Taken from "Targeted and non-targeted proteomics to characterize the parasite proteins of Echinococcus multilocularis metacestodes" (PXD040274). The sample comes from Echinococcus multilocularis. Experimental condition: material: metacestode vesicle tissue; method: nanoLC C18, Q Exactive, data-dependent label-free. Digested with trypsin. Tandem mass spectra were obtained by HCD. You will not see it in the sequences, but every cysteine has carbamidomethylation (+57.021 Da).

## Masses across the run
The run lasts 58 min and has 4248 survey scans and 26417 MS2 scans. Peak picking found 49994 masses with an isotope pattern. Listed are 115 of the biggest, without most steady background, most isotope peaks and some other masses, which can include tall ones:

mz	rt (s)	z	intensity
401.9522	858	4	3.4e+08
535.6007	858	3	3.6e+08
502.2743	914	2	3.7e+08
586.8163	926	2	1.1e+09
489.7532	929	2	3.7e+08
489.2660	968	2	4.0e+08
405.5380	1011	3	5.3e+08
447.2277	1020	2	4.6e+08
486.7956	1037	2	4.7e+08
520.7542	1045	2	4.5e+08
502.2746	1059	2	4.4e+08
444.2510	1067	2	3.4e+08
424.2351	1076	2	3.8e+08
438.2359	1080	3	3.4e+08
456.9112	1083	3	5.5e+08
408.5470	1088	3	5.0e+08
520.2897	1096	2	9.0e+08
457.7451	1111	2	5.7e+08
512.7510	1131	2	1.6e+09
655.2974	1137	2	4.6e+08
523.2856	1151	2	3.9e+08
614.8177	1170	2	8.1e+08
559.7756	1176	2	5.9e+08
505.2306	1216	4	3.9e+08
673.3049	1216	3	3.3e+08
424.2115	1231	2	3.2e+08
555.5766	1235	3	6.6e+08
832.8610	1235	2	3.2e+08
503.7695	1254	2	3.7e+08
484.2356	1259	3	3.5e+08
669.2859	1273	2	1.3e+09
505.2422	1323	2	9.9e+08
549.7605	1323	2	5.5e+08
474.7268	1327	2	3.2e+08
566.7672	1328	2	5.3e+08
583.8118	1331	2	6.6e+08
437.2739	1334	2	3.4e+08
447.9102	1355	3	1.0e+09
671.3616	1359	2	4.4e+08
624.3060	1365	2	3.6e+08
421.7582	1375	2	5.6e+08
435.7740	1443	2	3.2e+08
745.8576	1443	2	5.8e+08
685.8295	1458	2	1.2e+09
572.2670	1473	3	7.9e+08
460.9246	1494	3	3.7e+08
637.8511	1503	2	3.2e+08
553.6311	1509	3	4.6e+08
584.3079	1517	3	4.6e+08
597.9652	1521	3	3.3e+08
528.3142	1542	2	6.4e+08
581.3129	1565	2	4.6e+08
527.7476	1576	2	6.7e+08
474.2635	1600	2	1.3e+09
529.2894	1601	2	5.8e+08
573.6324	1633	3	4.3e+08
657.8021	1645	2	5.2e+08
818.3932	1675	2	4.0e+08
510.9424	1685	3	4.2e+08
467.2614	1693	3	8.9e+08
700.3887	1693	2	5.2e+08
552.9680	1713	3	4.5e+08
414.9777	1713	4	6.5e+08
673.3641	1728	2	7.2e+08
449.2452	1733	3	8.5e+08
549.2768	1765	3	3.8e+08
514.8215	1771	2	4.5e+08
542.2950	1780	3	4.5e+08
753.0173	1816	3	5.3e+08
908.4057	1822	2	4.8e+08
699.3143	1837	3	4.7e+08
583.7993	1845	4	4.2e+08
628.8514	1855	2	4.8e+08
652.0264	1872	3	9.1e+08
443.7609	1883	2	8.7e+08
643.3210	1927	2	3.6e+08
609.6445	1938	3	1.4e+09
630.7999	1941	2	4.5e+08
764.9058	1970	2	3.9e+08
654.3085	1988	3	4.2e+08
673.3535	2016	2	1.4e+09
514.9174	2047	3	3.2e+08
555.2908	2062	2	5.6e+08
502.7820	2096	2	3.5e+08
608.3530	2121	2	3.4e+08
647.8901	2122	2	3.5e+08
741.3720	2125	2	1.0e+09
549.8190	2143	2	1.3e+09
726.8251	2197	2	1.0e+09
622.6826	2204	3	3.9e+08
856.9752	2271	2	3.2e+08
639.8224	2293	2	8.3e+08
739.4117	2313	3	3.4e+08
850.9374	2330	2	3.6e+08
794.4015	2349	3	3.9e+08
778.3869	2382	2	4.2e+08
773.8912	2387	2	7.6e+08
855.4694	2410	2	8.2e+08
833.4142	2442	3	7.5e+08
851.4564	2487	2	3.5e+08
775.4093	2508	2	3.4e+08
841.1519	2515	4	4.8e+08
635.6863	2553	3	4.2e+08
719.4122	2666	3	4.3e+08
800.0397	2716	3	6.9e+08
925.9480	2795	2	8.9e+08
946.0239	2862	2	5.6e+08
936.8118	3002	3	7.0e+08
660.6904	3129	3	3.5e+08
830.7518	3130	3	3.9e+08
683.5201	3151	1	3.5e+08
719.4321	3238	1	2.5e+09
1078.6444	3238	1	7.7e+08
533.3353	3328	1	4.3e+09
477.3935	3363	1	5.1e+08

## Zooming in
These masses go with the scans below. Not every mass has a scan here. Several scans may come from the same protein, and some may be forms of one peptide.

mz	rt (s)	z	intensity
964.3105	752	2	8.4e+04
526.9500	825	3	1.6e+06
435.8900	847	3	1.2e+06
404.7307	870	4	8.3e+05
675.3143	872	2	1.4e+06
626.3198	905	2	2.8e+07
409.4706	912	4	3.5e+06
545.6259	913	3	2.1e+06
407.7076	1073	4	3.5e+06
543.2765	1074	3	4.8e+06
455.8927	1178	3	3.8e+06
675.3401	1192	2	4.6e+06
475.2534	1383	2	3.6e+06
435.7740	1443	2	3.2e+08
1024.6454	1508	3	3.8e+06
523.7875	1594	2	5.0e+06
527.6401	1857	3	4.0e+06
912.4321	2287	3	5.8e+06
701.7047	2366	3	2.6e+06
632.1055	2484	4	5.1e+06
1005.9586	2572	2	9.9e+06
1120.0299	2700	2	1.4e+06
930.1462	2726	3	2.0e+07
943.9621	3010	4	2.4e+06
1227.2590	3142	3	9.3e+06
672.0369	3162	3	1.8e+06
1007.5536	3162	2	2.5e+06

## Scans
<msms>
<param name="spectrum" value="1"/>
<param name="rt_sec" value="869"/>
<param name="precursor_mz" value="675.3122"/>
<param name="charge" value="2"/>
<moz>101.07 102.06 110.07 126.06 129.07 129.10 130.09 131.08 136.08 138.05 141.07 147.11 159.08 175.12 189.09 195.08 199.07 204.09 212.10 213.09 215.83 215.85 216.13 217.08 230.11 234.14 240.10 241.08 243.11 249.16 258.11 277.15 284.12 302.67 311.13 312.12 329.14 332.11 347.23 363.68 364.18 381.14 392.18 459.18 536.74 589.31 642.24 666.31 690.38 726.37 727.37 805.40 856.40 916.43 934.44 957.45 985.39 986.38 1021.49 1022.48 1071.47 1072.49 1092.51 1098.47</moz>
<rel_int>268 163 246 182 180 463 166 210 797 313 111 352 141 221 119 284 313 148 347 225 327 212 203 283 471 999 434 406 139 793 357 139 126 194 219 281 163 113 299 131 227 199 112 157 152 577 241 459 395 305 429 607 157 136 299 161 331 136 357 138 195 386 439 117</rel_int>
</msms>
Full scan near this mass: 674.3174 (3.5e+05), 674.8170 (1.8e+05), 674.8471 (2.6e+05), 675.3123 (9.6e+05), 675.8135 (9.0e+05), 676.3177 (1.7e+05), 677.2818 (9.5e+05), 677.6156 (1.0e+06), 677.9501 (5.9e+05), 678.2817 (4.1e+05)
Fragment assignments: 147.11: y1 +K, 234.14: y2 +S, 347.23: y3 +I, 690.38: y6 +TNQ, 805.40: y7 +D, 934.44: y8 +E, 1092.51: y10 +AS, 258.11: b2 +QE, 329.14: b3 +A, 129.10: y1-H2O, 130.09: y1-NH3, 216.13: y2-H2O, 916.43: y8-H2O, 240.10: b2-H2O, 241.08: b2-NH3, 311.13: b3-H2O, 312.12: b3-NH3, 642.24: b6-H2O, 985.39: b9-H2O, 986.38: b9-NH3, 1098.47: b10-H2O, 101.07: a1, 230.11: a2, 666.31: p-H2O^2, 131.08: internal AS-CO, 141.07: internal AS-H2O, 159.08: internal AS, 189.09: internal SE-CO, 199.07: internal SE-H2O, 217.08: internal SE, 243.11: internal NQ, 332.11: internal SED, 459.18: internal DTNQ, 102.06: immonium E
Suggested sequence: QEASEDTNQISK
Probability correct: 0.99
Source protein: Transient receptor potential cation channel (A0A068Y1V8)

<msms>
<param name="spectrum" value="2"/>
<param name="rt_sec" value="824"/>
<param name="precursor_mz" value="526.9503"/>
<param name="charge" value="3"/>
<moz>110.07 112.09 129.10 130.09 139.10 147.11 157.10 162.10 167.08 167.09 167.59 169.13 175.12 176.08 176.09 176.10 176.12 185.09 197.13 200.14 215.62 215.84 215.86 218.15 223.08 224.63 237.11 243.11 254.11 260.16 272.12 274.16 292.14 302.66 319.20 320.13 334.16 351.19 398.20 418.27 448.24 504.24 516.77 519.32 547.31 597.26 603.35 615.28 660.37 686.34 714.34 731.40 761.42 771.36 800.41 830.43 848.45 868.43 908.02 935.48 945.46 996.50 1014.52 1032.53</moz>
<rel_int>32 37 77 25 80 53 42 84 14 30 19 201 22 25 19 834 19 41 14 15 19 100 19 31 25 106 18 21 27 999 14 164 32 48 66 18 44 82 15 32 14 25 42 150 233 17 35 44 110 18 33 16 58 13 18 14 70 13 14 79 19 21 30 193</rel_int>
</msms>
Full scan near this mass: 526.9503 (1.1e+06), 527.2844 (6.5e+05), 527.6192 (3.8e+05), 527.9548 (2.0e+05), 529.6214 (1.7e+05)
Fragment assignments: -
Suggested sequence: no confident match

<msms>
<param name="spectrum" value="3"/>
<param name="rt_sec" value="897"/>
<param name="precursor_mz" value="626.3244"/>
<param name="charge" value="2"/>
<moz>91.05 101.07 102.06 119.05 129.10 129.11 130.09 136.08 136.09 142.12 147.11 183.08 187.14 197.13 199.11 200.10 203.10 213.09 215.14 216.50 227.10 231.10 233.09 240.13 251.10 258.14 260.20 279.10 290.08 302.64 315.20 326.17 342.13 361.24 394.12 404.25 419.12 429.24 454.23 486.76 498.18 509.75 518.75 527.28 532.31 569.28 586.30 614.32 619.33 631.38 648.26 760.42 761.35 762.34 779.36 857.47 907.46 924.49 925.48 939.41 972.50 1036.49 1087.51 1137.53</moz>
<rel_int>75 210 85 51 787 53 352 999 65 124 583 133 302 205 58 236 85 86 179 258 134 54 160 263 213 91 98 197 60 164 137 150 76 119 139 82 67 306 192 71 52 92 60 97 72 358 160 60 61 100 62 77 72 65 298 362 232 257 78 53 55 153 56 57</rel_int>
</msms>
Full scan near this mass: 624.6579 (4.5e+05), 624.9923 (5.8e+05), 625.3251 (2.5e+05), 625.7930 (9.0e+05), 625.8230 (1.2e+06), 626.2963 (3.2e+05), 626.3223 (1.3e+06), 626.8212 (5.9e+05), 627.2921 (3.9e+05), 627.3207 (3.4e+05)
Fragment assignments: 147.11: y1 +K, 260.20: y2 +I, 361.24: y3 +T, 619.33: y5 +EE, 779.36: y6 +C, 907.46: y7 +K, 454.23: y7^2, 1036.49: y8 +E, 518.75: y8^2, 1137.53: y9 +T, 569.28: y9^2, 215.14: b2 +IT, 761.35: b6, 129.10: y1-H2O, 130.09: y1-NH3, 762.34: y6-NH3, 509.75: y8-H2O^2, 197.13: b2-H2O, 326.17: b3-H2O, 187.14: a2, 419.12: internal CEE, 102.06: immonium E
Suggested sequence: ITEKCEETIK with an M+1 precursor
Probability correct: 0.90
Other contenders: AQQPAAASPDPAK [0.05]
Source protein: Heat shock 70 kDa protein 4 (EmuJ_001085400, A0A068YEZ5)
Likely co-fragmented peptide: YDDPEVQKEK [z=2] - 279.10: b2, 394.12: b3, 404.25: y3, 760.42: y6, 857.47: y7, 972.50: y8

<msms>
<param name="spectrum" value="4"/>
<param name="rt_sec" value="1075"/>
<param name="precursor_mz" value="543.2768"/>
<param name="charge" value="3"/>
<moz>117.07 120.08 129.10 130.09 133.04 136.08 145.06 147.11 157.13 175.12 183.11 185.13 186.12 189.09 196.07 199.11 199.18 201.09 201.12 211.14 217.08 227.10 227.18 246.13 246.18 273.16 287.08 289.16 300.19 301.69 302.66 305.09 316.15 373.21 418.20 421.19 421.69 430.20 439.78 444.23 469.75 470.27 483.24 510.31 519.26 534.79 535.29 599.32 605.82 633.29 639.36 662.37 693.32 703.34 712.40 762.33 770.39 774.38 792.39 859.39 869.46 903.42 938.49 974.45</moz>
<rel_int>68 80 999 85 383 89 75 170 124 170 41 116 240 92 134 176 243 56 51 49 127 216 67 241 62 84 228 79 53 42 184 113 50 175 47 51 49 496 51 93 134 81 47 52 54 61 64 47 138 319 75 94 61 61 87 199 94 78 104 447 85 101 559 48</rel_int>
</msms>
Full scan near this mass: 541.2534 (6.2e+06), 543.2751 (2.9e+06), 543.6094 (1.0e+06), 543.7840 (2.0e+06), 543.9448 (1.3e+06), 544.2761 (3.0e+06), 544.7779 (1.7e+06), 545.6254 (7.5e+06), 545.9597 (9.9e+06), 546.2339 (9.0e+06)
Fragment assignments: 147.11: y1 +K, 246.18: y2 +V, 470.27: y4 +SH, 599.32: y5 +E, 712.40: y6 +L, 938.49: y8 +PE, 469.75: y8^2, 605.82: y11^2 +SGK, 662.37: y12^2 +I, 145.06: b2 +GS, 305.09: b3 +C, 129.10: y1-H2O, 130.09: y1-NH3, 287.08: b3-H2O, 117.07: a2, 273.16: internal SGK, 693.32: internal PELESH, 133.04: immonium C(cam)
Suggested sequence: GSCISGKPELESHVK
Probability correct: 0.99
Source protein: Rho GTPase activating protein 12 (EmuJ_000976700, A0A068YBA2)

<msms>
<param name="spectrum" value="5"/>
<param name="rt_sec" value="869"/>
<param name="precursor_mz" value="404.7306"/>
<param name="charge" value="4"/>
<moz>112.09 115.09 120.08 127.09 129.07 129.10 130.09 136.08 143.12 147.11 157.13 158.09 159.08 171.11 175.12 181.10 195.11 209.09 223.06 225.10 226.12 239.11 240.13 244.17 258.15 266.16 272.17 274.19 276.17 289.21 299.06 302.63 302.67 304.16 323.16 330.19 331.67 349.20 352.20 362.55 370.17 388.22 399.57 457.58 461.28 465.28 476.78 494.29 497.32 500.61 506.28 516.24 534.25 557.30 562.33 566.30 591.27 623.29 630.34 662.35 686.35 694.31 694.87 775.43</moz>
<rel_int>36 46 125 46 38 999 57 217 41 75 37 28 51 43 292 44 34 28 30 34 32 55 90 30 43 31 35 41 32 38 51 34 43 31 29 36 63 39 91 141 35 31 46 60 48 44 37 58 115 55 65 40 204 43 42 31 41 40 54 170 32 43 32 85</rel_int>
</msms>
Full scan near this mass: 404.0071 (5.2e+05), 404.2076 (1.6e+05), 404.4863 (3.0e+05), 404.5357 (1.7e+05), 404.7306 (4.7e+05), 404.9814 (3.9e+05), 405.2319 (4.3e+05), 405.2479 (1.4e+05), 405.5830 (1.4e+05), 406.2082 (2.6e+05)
Fragment assignments: -
Suggested sequence: no reliable match

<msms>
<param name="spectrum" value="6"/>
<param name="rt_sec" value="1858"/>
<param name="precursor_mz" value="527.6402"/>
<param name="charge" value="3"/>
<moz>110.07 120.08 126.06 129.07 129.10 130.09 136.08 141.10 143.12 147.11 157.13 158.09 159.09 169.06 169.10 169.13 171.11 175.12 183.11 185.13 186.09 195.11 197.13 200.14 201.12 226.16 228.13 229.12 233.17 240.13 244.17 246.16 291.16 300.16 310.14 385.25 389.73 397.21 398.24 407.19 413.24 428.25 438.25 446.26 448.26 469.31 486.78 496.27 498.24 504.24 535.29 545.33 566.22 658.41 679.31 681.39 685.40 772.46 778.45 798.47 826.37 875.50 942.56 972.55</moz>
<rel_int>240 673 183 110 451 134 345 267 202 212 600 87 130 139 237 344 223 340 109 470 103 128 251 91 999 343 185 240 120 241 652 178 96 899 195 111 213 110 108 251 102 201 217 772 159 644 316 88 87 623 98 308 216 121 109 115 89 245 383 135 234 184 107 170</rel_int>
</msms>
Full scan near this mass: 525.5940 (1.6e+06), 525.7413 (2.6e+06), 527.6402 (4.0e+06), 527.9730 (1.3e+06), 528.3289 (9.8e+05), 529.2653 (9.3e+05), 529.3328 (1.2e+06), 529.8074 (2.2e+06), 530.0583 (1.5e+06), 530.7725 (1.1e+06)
Fragment assignments: 147.11: y1 +K, 244.17: y2 +P, 469.31: y4 +PK, 681.39: y6 +PD, 778.45: y7 +P, 389.73: y7^2, 875.50: y8 +P, 438.25: y8^2, 972.55: y9 +P, 486.78: y9^2, 185.13: b2 +AL, 300.16: b3 +D, 413.24: b4 +I, 129.10: y1-H2O, 130.09: y1-NH3, 226.16: y2-H2O, 157.13: a2, 385.25: a4, 310.14: internal PPD, 407.19: internal PPPD, 504.24: internal PPPPD, 535.29: internal PPDPK
Suggested sequence: ALDIPVPPPPDPKPK
Probability correct: 0.99
Source protein: Ras protein RABF2b (EmuJ_001004250, A0A068YG74)

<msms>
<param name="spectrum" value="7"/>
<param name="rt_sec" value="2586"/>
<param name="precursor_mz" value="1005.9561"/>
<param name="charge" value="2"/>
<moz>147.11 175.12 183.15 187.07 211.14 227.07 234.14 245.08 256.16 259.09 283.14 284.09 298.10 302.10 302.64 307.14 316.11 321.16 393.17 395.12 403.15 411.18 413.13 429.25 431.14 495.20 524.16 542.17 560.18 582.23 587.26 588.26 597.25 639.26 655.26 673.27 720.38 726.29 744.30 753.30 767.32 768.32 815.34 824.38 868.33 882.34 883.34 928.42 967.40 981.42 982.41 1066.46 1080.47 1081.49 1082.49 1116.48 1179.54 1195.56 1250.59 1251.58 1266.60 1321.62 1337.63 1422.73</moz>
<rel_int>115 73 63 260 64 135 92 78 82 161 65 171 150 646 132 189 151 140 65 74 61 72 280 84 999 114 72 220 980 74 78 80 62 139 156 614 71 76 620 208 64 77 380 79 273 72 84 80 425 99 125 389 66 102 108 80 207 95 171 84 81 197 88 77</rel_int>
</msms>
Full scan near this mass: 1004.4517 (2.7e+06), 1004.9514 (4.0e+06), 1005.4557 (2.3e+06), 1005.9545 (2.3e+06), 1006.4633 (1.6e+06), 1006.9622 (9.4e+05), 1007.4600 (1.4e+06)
Fragment assignments: -
Suggested sequence: no confident match

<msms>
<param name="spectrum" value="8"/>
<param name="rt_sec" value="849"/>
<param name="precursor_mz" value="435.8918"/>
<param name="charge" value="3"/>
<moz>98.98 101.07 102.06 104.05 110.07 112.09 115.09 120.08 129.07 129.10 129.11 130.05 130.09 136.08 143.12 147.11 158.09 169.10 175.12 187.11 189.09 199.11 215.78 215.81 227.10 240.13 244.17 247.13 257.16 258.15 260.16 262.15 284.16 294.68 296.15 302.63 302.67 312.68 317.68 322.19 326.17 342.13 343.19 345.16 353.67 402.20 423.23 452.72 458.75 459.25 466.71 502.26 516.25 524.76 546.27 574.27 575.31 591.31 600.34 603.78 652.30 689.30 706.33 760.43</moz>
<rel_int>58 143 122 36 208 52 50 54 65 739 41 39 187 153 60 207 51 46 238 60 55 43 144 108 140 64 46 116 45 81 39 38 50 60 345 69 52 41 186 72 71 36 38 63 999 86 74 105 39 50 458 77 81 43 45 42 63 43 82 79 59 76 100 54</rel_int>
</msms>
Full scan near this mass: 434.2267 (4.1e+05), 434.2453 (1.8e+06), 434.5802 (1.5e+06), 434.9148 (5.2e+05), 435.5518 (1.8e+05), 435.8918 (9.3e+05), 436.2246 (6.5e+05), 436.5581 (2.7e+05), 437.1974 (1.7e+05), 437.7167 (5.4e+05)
Fragment assignments: 147.11: y1 +K, 600.34: y5, 603.78: y10^2, 706.33: b6, 129.10: y1-H2O, 130.09: y1-NH3, 257.16: y2-H2O, 258.15: y2-NH3, 101.07: immonium Q, 102.06: immonium E, 120.08: immonium F
Suggested sequence: VCIDFAEPVQK
Probability correct: 0.90
Source protein: C2 domain containing protein 3 (EmuJ_000520200, A0A068Y0E4)

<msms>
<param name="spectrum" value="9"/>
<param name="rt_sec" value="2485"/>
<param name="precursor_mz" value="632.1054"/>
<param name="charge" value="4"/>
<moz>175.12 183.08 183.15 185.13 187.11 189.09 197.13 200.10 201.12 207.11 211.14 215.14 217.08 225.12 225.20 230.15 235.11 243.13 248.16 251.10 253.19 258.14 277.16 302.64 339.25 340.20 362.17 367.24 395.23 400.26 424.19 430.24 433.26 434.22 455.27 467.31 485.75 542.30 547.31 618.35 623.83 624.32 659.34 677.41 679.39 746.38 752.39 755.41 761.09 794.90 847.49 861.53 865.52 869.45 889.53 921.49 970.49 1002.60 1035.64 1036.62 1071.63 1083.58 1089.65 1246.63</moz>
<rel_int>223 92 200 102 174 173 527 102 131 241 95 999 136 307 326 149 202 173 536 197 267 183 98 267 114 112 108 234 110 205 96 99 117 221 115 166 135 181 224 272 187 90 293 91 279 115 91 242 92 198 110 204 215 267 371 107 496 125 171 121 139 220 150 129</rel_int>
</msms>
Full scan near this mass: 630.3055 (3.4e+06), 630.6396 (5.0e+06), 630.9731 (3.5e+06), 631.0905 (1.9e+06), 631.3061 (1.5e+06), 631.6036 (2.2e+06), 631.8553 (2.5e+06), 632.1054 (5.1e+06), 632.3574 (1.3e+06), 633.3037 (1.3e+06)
Fragment assignments: 248.16: y2 +TK, 434.22: y4 +GE, 547.31: y5 +L, 618.35: y6 +A, 755.41: y7 +H, 869.45: y8 +N, 970.49: y9 +T, 485.75: y9^2, 1083.58: y10 +L, 542.30: y10^2, 1246.63: y11 +Y, 623.83: y11^2, 659.34: y12^2 +A, 752.39: y14^2 +SV, 761.09: y21^3, 243.13: b2 +EL, 230.15: y2-H2O, 225.12: b2-H2O, 395.23: b4-H2O, 679.39: b6-H2O, 340.20: b6-H2O^2, 889.53: b8-H2O, 1002.60: b9-H2O, 1089.65: b10-H2O, 215.14: a2, 183.15: internal PI-CO, 185.13: internal AL, 187.11: internal SV, 201.12: internal LS, 207.11: internal AY-CO, 211.14: internal PI, 235.11: internal AY, 258.14: internal SVA, 277.16: internal YL, 424.19: internal TNHA, 455.27: internal GLQR
Suggested sequence: ELGLQRPILSVAYLTNHALGETK with an M+2 precursor
Probability correct: 0.99
Source protein: Exocyst complex component Sec8 (EmuJ_000773600, A0A068YD72)

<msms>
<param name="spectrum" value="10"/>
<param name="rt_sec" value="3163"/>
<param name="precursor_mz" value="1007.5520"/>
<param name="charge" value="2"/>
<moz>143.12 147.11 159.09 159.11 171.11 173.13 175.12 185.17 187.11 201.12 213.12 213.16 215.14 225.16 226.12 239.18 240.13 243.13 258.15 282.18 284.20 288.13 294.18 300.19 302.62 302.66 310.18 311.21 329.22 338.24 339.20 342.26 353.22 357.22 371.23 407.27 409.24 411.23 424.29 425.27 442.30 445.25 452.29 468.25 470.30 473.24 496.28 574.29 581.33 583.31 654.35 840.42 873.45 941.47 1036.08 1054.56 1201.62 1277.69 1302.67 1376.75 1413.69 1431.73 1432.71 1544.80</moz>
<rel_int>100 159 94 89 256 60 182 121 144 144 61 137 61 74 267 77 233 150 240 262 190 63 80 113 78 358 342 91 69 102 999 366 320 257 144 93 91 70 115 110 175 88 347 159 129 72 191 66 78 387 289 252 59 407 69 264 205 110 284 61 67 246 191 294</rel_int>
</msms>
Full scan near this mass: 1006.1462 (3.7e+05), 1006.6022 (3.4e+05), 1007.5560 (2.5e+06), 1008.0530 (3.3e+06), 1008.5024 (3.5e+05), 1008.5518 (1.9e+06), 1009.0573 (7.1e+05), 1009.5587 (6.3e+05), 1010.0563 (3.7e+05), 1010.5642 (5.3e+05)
Fragment assignments: 147.11: y1 +K, 310.18: y2 +Y, 409.24: y3 +V, 496.28: y4 +S, 583.31: y5 +S, 654.35: y6 +A, 840.42: y7 +W, 941.47: y8 +T, 1054.56: y9 +L, 1201.62: y10 +F, 1302.67: y11 +T, 1431.73: y12 +E, 1544.80: y13 +L, 171.11: b2 +IG, 284.20: b3 +L, 371.23: b4 +S, 470.30: b5 +V, 1413.69: y12-H2O, 353.22: b4-H2O, 452.29: b5-H2O, 143.12: a2, 442.30: a5, 159.11: internal SV-CO, 173.13: internal LS-CO, 185.17: internal VL-CO, 187.11: internal SV, 201.12: internal LS, 213.16: internal VL, 215.14: internal LT, 240.13: internal GLS-H2O, 243.13: internal LE, 258.15: internal GLS, 282.18: internal LSV-H2O, 288.13: internal TW, 300.19: internal LSV, 357.22: internal GLSV, 159.09: immonium W
Suggested sequence: IGLSVLETFLTWASSVYK
Probability correct: 0.99
Source protein: Exocyst complex component Sec8 (EmuJ_000773600, A0A068YD72)

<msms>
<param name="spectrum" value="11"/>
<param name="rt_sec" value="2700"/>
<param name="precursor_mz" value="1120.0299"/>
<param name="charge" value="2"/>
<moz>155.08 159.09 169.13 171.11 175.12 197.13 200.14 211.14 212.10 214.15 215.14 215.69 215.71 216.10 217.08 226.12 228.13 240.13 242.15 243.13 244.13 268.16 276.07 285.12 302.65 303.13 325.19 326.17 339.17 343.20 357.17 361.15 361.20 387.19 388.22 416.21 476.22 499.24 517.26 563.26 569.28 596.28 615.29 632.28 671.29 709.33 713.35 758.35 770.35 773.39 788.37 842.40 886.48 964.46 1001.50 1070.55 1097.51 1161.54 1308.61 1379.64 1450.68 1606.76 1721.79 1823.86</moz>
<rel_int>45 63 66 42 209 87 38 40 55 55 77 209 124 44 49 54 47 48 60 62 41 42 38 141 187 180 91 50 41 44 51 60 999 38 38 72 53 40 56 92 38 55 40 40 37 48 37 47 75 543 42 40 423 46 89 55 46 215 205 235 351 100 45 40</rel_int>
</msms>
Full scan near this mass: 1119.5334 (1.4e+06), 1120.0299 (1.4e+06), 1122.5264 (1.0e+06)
Fragment assignments: 175.12: y1 +R, 361.20: y2 +W, 476.22: y3 +D, 563.26: y4 +S, 773.39: y6 +PL, 886.48: y7 +L, 1001.50: y8 +D, 1161.54: y9 +C, 1308.61: y10 +F, 1379.64: y11 +A, 1450.68: y12 +A, 1606.76: y14 +GV, 1721.79: y15 +D, 303.13: b3 +SSQ, 416.21: b4 +L, 517.26: b5 +T, 788.37: b8 +DGV, 285.12: b3-H2O, 499.24: b5-H2O, 671.29: b7-H2O, 388.22: a4, 171.11: internal VA, 197.13: internal LT-H2O, 211.14: internal LP, 214.15: internal QL-CO, 215.14: internal LT, 216.10: internal SQ, 217.08: internal TD, 228.13: internal GVA, 242.15: internal QL, 276.07: internal CD, 326.17: internal DLP, 387.19: internal LTDG, 159.09: immonium W
Suggested sequence: SSQLTDGVAAFCDLPLSDWR with an M+1 precursor
Probability correct: 0.99
Source protein: Exocyst complex component Sec8 (EmuJ_000773600, A0A068YD72)

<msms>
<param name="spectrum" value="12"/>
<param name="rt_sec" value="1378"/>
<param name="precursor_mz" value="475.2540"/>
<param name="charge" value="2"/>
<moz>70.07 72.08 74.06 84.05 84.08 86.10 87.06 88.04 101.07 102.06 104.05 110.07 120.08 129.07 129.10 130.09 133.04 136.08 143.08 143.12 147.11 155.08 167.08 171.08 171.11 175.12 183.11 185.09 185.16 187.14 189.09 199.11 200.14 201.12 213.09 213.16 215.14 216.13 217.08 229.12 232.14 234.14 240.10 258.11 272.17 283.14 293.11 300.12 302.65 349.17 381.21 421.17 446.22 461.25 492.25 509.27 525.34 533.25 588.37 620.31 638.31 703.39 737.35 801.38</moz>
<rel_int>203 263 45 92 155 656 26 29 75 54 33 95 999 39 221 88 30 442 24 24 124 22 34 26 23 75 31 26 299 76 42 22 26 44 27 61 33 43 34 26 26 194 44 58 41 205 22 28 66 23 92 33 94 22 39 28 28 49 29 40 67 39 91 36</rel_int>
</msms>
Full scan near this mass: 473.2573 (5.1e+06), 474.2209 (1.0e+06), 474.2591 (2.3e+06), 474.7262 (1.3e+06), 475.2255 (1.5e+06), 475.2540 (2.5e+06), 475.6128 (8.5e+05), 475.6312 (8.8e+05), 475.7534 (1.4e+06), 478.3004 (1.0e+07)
Fragment assignments: 147.11: y1 +K, 234.14: y2 +S, 349.17: y3 +D, 446.22: y4 +P, 533.25: y5 +S, 737.35: y7 +GF, 213.16: b2 +LV, 129.10: y1-H2O, 130.09: y1-NH3, 216.13: y2-H2O, 185.16: a2, 167.08: internal SP-H2O, 185.09: internal SP, 213.09: internal PD, 300.12: internal SPD, 70.07: immonium P, 72.08: immonium V, 84.08: immonium K-NH3, 86.10: immonium L/I, 88.04: immonium D, 120.08: immonium F
Suggested sequence: LVGFSPDSK
Probability correct: 0.99
Source protein: Transient receptor potential cation channel (A0A068Y1V8)

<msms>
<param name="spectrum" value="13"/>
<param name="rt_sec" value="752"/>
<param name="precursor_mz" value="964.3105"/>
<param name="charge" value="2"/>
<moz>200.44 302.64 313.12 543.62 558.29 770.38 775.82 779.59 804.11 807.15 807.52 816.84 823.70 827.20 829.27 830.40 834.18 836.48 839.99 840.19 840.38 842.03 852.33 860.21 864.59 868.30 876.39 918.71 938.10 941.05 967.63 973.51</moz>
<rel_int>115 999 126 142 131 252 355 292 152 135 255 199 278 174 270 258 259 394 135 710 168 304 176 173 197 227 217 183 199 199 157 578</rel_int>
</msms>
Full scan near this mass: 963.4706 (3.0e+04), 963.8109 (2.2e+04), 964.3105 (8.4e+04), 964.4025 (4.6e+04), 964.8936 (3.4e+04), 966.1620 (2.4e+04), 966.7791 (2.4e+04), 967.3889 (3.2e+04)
Fragment assignments: -
Suggested sequence: no reliable match

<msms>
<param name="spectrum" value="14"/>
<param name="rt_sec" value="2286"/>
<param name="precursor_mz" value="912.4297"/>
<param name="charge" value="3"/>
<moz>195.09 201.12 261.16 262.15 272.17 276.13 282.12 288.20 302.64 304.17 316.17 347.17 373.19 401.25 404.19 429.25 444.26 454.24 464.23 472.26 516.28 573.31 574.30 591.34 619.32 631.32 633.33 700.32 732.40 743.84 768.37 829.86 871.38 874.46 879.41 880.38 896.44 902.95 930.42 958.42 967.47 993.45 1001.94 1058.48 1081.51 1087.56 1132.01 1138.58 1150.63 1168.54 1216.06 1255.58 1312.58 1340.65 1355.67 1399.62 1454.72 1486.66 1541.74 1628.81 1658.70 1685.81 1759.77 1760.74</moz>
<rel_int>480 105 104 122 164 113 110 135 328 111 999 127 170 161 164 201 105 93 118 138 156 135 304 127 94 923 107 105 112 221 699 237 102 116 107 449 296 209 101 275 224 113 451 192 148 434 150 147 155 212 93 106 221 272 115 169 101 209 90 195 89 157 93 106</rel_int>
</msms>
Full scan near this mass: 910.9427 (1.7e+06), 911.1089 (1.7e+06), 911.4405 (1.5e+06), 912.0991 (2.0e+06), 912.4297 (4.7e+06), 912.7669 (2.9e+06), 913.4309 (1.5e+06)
Fragment assignments: 404.19: y3 +NDR, 574.30: y5 +GL, 631.32: y6 +G, 316.17: y6^2, 768.37: y7 +H, 896.44: y8 +Q, 967.47: y9 +A, 1081.51: y10 +N, 1168.54: y11 +S, 1255.58: y12 +S, 1312.58: y13 +G, 1399.62: y14 +S, 700.32: y14^2, 1486.66: y15 +S, 743.84: y15^2, 1658.70: y17 +GD, 829.86: y17^2, 1759.77: y18 +T, 880.38: y18^2, 958.42: y20^2 +GV, 1001.94: y21^2 +S, 1058.48: y22^2 +L, 1132.01: y23^2 +F, 1216.06: y25^2 +PA, 304.17: b3 +VGF, 472.26: b5 +PA, 619.32: b6 +F, 732.40: b7 +L, 879.41: y8-NH3, 871.38: y18-H2O^2, 993.45: y21-NH3^2, 454.24: b5-H2O, 444.26: a5, 195.09: internal HG, 201.12: internal LS, 261.16: internal FL, 373.19: internal GFPA, 429.25: internal PAFL, 516.28: internal PAFLS
Suggested sequence: VGFPAFLSGVTGDSSGSSNAQHGGLNDR with an M+1 precursor
Probability correct: 0.99
Source protein: Exocyst complex component Sec8 (EmuJ_000773600, A0A068YD72)

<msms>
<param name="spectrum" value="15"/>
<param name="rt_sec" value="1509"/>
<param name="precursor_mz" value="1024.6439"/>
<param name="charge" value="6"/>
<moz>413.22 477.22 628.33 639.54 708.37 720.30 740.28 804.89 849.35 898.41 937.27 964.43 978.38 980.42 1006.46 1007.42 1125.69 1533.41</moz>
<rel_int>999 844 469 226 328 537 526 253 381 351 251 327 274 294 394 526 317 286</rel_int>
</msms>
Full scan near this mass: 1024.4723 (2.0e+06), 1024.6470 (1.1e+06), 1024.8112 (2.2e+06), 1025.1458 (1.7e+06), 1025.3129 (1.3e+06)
Fragment assignments: -
Suggested sequence: not identified

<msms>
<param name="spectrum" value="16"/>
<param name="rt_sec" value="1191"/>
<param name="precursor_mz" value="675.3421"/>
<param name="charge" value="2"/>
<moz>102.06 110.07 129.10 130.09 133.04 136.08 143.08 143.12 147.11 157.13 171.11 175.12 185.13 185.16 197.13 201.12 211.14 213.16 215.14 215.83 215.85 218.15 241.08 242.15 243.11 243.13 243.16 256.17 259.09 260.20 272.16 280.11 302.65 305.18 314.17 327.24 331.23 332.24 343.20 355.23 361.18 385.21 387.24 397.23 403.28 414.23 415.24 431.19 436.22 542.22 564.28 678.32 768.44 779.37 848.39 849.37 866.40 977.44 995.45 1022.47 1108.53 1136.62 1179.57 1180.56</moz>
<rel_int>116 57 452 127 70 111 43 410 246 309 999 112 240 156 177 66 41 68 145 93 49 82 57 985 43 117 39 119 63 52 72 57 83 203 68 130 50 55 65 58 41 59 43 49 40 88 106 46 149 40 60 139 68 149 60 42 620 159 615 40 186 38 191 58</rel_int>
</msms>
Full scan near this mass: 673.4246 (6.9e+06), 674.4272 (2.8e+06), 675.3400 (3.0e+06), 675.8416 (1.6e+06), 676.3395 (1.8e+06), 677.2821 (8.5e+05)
Fragment assignments: 147.11: y1 +K, 218.15: y2 +A, 305.18: y3 +S, 436.22: y4 +M, 564.28: y5 +Q, 678.32: y6 +N, 779.37: y7 +T, 866.40: y8 +S, 995.45: y9 +E, 1108.53: y10 +L, 1179.57: y11 +A, 171.11: b2 +VA, 242.15: b3 +A, 355.23: b4 +L, 129.10: y1-H2O, 130.09: y1-NH3, 201.12: y2-NH3, 848.39: y8-H2O, 849.37: y8-NH3, 977.44: y9-H2O, 143.12: a2, 327.24: a4, 143.08: internal AA, 157.13: internal AL-CO, 185.13: internal AL, 215.14: internal LE-CO, 243.11: internal NQ, 243.13: internal LE, 256.17: internal AAL, 314.17: internal ALE, 385.21: internal AALE, 431.19: internal STNQ, 102.06: immonium E
Suggested sequence: VAALESTNQMSAK
Probability correct: 0.99
Source protein: Rho GTPase activating protein 12 (EmuJ_000976700, A0A068YBA2)

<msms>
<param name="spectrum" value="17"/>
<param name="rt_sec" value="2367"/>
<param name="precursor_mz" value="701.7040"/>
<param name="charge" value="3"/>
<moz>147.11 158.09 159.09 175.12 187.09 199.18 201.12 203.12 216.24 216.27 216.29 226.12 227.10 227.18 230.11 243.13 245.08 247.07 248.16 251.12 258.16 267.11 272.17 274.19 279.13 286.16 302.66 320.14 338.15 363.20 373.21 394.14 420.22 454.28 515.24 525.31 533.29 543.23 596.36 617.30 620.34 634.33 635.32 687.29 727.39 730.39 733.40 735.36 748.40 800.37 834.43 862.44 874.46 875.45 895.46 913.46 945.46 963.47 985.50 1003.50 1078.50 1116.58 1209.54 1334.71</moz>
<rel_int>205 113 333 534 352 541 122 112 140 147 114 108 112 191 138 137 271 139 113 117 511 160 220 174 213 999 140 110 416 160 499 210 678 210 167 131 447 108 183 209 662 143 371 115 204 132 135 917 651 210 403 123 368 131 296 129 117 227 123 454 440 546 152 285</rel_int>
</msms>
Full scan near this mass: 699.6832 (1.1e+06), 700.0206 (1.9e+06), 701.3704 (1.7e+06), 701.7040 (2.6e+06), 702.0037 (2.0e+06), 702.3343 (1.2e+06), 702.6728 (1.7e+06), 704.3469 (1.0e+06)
Fragment assignments: 175.12: y1 +R, 533.29: y4 +PFN, 634.33: y5 +T, 733.40: y6 +V, 862.44: y7 +E, 1334.71: y11, 227.18: b2 +LL, 158.09: y1-NH3, 617.30: y5-NH3, 199.18: a2
Suggested sequence: LLGSFNHPLYVEVTPFNR
Probability correct: 0.90
Source protein: Transient receptor potential cation channel (A0A068Y1V8)

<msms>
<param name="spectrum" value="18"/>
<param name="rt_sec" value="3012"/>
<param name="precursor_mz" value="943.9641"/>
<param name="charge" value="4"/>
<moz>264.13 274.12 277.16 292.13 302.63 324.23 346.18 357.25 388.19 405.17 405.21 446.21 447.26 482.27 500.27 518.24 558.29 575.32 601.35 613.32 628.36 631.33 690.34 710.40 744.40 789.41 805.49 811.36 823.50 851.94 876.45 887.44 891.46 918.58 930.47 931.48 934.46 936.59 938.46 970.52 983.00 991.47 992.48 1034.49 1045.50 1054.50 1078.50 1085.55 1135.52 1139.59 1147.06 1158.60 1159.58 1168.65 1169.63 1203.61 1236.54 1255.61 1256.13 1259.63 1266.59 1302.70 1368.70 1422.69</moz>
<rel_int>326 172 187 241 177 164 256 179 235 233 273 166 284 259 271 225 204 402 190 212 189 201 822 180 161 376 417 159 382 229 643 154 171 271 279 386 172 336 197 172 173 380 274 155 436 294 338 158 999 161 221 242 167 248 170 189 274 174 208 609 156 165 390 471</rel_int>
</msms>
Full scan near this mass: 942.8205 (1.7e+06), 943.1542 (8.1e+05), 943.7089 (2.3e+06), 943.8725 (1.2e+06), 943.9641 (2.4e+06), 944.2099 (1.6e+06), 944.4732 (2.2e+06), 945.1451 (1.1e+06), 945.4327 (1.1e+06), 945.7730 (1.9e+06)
Fragment assignments: 447.26: y4, 575.32: y5 +Q, 690.34: y6 +D, 789.41: y7 +V, 876.45: y8 +S, 991.47: y9 +D, 1078.50: y10 +S, 1135.52: y11 +G, 1266.59: y12 +M, 1236.54: y22^2, 500.27: b4, 710.40: b6 +PL, 823.50: b7 +L, 936.59: b8 +L, 558.29: y5-NH3, 482.27: b4-H2O, 805.49: b7-H2O, 918.58: b8-H2O, 1168.65: b10-H2O, 1169.63: b10-NH3, 277.16: internal LY, 324.23: internal PLL
Suggested sequence: ELKEPLLLYSLYSDFRDFSSTMGSDSVDQNVSK with an M+2 precursor
Probability correct: 0.90
Source protein: Rho GTPase activating protein 12 (EmuJ_000976700, A0A068YBA2)

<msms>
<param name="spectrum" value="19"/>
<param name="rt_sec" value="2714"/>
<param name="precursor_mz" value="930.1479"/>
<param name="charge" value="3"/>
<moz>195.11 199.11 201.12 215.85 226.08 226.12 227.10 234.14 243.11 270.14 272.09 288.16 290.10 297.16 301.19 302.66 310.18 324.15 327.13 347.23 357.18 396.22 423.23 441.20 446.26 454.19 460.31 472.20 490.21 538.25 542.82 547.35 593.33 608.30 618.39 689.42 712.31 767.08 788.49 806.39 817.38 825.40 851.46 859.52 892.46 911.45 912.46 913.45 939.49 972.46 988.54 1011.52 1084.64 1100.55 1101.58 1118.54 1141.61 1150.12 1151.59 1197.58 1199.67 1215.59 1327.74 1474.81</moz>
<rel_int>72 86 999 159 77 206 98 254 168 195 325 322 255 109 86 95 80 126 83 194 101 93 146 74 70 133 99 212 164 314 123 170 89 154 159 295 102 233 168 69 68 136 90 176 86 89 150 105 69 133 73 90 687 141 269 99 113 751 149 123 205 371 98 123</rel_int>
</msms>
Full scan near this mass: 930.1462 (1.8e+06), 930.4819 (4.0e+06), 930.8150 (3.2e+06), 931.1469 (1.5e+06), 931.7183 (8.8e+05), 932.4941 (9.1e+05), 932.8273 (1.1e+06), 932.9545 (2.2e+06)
Fragment assignments: 234.14: y2 +SK, 347.23: y3 +L, 460.31: y4 +L, 547.35: y5 +S, 618.39: y6 +A, 689.42: y7 +A, 788.49: y8 +V, 859.52: y9 +A, 1084.64: y11 +PQ, 542.82: y11^2, 1199.67: y12 +D, 1327.74: y13 +K, 1474.81: y14 +F, 988.54: y19^2, 1101.58: y21^2 +PE, 1150.12: y22^2 +P, 201.12: b2 +SL, 288.16: b3 +S, 490.21: b5 +SD, 1141.61: y22-NH3^2, 270.14: b3-H2O, 357.18: b4-H2O, 472.20: b5-H2O, 195.11: internal PP, 199.11: internal PE-CO, 226.12: internal PQ, 227.10: internal PE, 272.09: internal SSD-H2O, 290.10: internal SSD, 297.16: internal PQA, 324.15: internal PPE, 396.22: internal PQAV, 423.23: internal PPEV, 441.20: internal PEVD
Suggested sequence: SLSSDPPEVDSSLFKDPQAVAASLLSK
Probability correct: 0.99
Source protein: Exocyst complex component Sec8 (EmuJ_000773600, A0A068YD72)

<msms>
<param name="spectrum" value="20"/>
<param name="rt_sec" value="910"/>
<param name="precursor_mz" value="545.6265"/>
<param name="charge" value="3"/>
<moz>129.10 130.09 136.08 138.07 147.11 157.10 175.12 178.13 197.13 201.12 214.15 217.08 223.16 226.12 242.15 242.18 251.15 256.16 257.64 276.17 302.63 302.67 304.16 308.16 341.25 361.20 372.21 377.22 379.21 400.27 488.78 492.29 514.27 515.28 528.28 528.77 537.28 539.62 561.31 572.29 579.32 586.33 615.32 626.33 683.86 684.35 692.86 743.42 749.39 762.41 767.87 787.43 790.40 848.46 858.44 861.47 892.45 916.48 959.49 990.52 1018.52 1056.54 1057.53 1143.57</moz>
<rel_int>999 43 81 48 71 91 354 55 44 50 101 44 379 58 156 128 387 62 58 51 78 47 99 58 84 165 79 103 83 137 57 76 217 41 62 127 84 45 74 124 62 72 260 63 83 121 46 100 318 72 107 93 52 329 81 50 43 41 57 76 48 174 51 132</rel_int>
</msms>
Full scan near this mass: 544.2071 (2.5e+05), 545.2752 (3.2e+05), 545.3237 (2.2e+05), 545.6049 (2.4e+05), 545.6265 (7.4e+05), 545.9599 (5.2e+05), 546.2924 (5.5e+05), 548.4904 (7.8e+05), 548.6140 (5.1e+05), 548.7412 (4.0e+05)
Fragment assignments: 175.12: y1 +R, 276.17: y2 +T, 377.22: y3 +T, 514.27: y4 +H, 257.64: y4^2, 615.32: y5 +T, 308.16: y5^2, 743.42: y6 +K, 372.21: y6^2, 858.44: y7 +D, 959.49: y8 +T, 1056.54: y9 +P, 528.77: y9^2, 1143.57: y10 +S, 572.29: y10^2, 692.86: y12^2 +QI, 749.39: y13^2 +L, 251.15: b2 +HL, 379.21: b3 +Q, 492.29: b4 +I, 579.32: b5 +S, 892.45: b8 +PTD, 561.31: b10^2 +KT, 683.86: y12-H2O^2, 684.35: y12-NH3^2, 361.20: b3-H2O, 223.16: a2, 539.62: p-H2O^3, 201.12: internal IS, 214.15: internal LQ-CO, 217.08: internal TD, 242.15: internal LQ
Suggested sequence: HLQISPTDKTHTTR
Probability correct: 0.99
Source protein: Rho GTPase activating protein 12 (EmuJ_000976700, A0A068YBA2)

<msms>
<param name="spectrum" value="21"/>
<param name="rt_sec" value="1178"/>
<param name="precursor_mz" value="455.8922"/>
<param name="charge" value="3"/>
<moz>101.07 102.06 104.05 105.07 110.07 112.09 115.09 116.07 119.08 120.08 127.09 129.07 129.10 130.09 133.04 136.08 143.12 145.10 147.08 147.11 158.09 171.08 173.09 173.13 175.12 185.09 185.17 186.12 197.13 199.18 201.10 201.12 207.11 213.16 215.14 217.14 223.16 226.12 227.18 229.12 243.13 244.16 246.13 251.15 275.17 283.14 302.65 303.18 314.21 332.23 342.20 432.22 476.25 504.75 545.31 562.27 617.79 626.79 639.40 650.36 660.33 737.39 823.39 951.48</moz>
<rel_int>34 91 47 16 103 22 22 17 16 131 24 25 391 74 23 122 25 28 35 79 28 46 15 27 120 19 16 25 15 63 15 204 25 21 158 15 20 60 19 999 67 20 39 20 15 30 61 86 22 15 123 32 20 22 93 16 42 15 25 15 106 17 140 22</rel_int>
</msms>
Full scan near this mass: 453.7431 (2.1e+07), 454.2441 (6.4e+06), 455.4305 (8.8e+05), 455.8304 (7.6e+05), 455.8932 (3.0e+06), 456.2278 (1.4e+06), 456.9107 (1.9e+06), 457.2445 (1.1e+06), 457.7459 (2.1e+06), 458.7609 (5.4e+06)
Fragment assignments: 175.12: y1 +R, 303.18: y2 +Q, 432.22: y3 +E, 545.31: y4 +L, 660.33: y5 +D, 823.39: y6 +Y, 951.48: y7 +K, 476.25: y7^2, 562.27: y9^2 +GD, 626.79: y10^2 +E, 243.13: b2 +LE, 158.09: y1-NH3, 617.79: y10-H2O^2, 215.14: a2, 101.07: immonium Q, 102.06: immonium E, 112.09: immonium R-NH3, 136.08: immonium Y
Suggested sequence: LEGDKYDLEQR
Probability correct: 0.99
Source protein: Oncosphere protein tso22 (EmuJ_000962000, A0A068YHZ0)

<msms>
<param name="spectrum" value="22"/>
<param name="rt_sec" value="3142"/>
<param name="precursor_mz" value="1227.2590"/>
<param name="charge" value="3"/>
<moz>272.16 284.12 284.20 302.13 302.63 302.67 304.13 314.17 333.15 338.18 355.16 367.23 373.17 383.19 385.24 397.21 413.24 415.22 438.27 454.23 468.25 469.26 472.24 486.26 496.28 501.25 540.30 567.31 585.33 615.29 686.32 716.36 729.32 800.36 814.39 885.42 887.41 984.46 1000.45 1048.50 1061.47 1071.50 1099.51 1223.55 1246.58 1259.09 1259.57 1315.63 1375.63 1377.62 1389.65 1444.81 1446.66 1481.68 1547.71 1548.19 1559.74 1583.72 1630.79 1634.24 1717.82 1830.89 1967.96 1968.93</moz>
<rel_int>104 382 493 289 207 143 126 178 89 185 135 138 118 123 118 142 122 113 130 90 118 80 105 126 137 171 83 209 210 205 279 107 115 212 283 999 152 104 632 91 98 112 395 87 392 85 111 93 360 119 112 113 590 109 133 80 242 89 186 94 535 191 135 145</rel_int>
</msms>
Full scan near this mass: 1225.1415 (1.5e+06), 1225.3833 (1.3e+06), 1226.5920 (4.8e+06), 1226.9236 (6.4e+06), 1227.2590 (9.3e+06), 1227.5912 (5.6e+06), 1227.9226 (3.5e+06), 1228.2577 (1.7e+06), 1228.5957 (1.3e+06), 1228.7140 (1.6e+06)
Fragment assignments: -
Suggested sequence: unassigned

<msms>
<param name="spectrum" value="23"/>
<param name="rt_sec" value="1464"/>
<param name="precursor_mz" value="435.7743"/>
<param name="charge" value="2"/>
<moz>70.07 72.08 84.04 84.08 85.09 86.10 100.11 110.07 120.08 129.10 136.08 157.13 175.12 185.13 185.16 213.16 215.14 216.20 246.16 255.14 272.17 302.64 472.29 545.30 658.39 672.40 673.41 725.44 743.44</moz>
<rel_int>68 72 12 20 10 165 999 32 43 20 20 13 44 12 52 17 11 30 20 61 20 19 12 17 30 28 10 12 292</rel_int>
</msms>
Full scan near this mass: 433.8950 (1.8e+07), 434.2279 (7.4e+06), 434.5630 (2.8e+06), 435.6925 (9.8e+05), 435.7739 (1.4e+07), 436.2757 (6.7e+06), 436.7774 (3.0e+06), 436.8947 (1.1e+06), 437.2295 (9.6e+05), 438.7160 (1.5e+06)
Fragment assignments: 175.12: y1 +R, 246.16: y2 +A, 545.30: y5 +AVE, 658.39: y6 +L, 213.16: b2 +VI, 185.16: a2, 72.08: immonium V, 84.04: immonium E-H2O, 86.10: immonium L/I
Suggested sequence: VILAVEAR
Probability correct: 0.99
Source protein: Rho GTPase activating protein 12 (EmuJ_000976700, A0A068YBA2)

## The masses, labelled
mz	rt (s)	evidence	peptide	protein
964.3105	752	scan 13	unknown	-
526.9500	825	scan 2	unknown	-
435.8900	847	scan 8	VCIDFAEPVQK	C2 domain containing protein 3 (A0A068Y0E4)
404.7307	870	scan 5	unknown	-
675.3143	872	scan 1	QEASEDTNQISK	Transient receptor potential cation channel (A0A068Y1V8)
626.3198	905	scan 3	ITEKCEETIK with an M+1 precursor	Heat shock 70 kDa protein 4 (A0A068YEZ5)
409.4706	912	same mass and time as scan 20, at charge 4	HLQISPTDKTHTTR	Rho GTPase activating protein 12 (A0A068YBA2)
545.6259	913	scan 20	HLQISPTDKTHTTR	Rho GTPase activating protein 12 (A0A068YBA2)
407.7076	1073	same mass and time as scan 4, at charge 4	GSCISGKPELESHVK	Rho GTPase activating protein 12 (A0A068YBA2)
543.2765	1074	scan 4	GSCISGKPELESHVK	Rho GTPase activating protein 12 (A0A068YBA2)
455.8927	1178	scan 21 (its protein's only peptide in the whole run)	LEGDKYDLEQR	Oncosphere protein tso22 (A0A068YHZ0) (rests on one peptide)
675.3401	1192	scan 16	VAALESTNQMSAK	Rho GTPase activating protein 12 (A0A068YBA2)
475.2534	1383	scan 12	LVGFSPDSK	Transient receptor potential cation channel (A0A068Y1V8)
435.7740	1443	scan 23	VILAVEAR	Rho GTPase activating protein 12 (A0A068YBA2)
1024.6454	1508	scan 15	unknown	-
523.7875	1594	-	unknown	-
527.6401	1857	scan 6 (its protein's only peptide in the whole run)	ALDIPVPPPPDPKPK	Ras protein RABF2b (A0A068YG74) (rests on one peptide)
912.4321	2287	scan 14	VGFPAFLSGVTGDSSGSSNAQHGGLNDR with an M+1 precursor	Exocyst complex component Sec8 (A0A068YD72)
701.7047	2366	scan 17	LLGSFNHPLYVEVTPFNR	Transient receptor potential cation channel (A0A068Y1V8)
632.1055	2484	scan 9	ELGLQRPILSVAYLTNHALGETK with an M+2 precursor	Exocyst complex component Sec8 (A0A068YD72)
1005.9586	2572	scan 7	unknown	-
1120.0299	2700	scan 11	SSQLTDGVAAFCDLPLSDWR with an M+1 precursor	Exocyst complex component Sec8 (A0A068YD72)
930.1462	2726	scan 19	SLSSDPPEVDSSLFKDPQAVAASLLSK	Exocyst complex component Sec8 (A0A068YD72)
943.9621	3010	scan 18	ELKEPLLLYSLYSDFRDFSSTMGSDSVDQNVSK with an M+2 precursor	Rho GTPase activating protein 12 (A0A068YBA2)
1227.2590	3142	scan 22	unknown	-
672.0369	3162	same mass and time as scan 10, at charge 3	IGLSVLETFLTWASSVYK	Exocyst complex component Sec8 (A0A068YD72)
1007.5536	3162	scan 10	IGLSVLETFLTWASSVYK	Exocyst complex component Sec8 (A0A068YD72)

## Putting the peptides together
- Scans 1, 12 and 17: 3 peptides of Transient receptor potential cation channel (A0A068Y1V8). These scans cover residues 576-593, 749-757 and 1172-1183 of its 1261 residues.
- Scans 4, 16, 18, 20 and 23: 5 peptides of Rho GTPase activating protein 12 (EmuJ_000976700, A0A068YBA2). These scans cover residues 375-403, 518-525, 576-608 and 634-646 of its 787 residues.
- Scans 9, 10, 11, 14 and 19: 5 peptides of Exocyst complex component Sec8 (EmuJ_000773600, A0A068YD72). These scans cover residues 135-181, 429-456, 657-679 and 695-712 of its 1138 residues.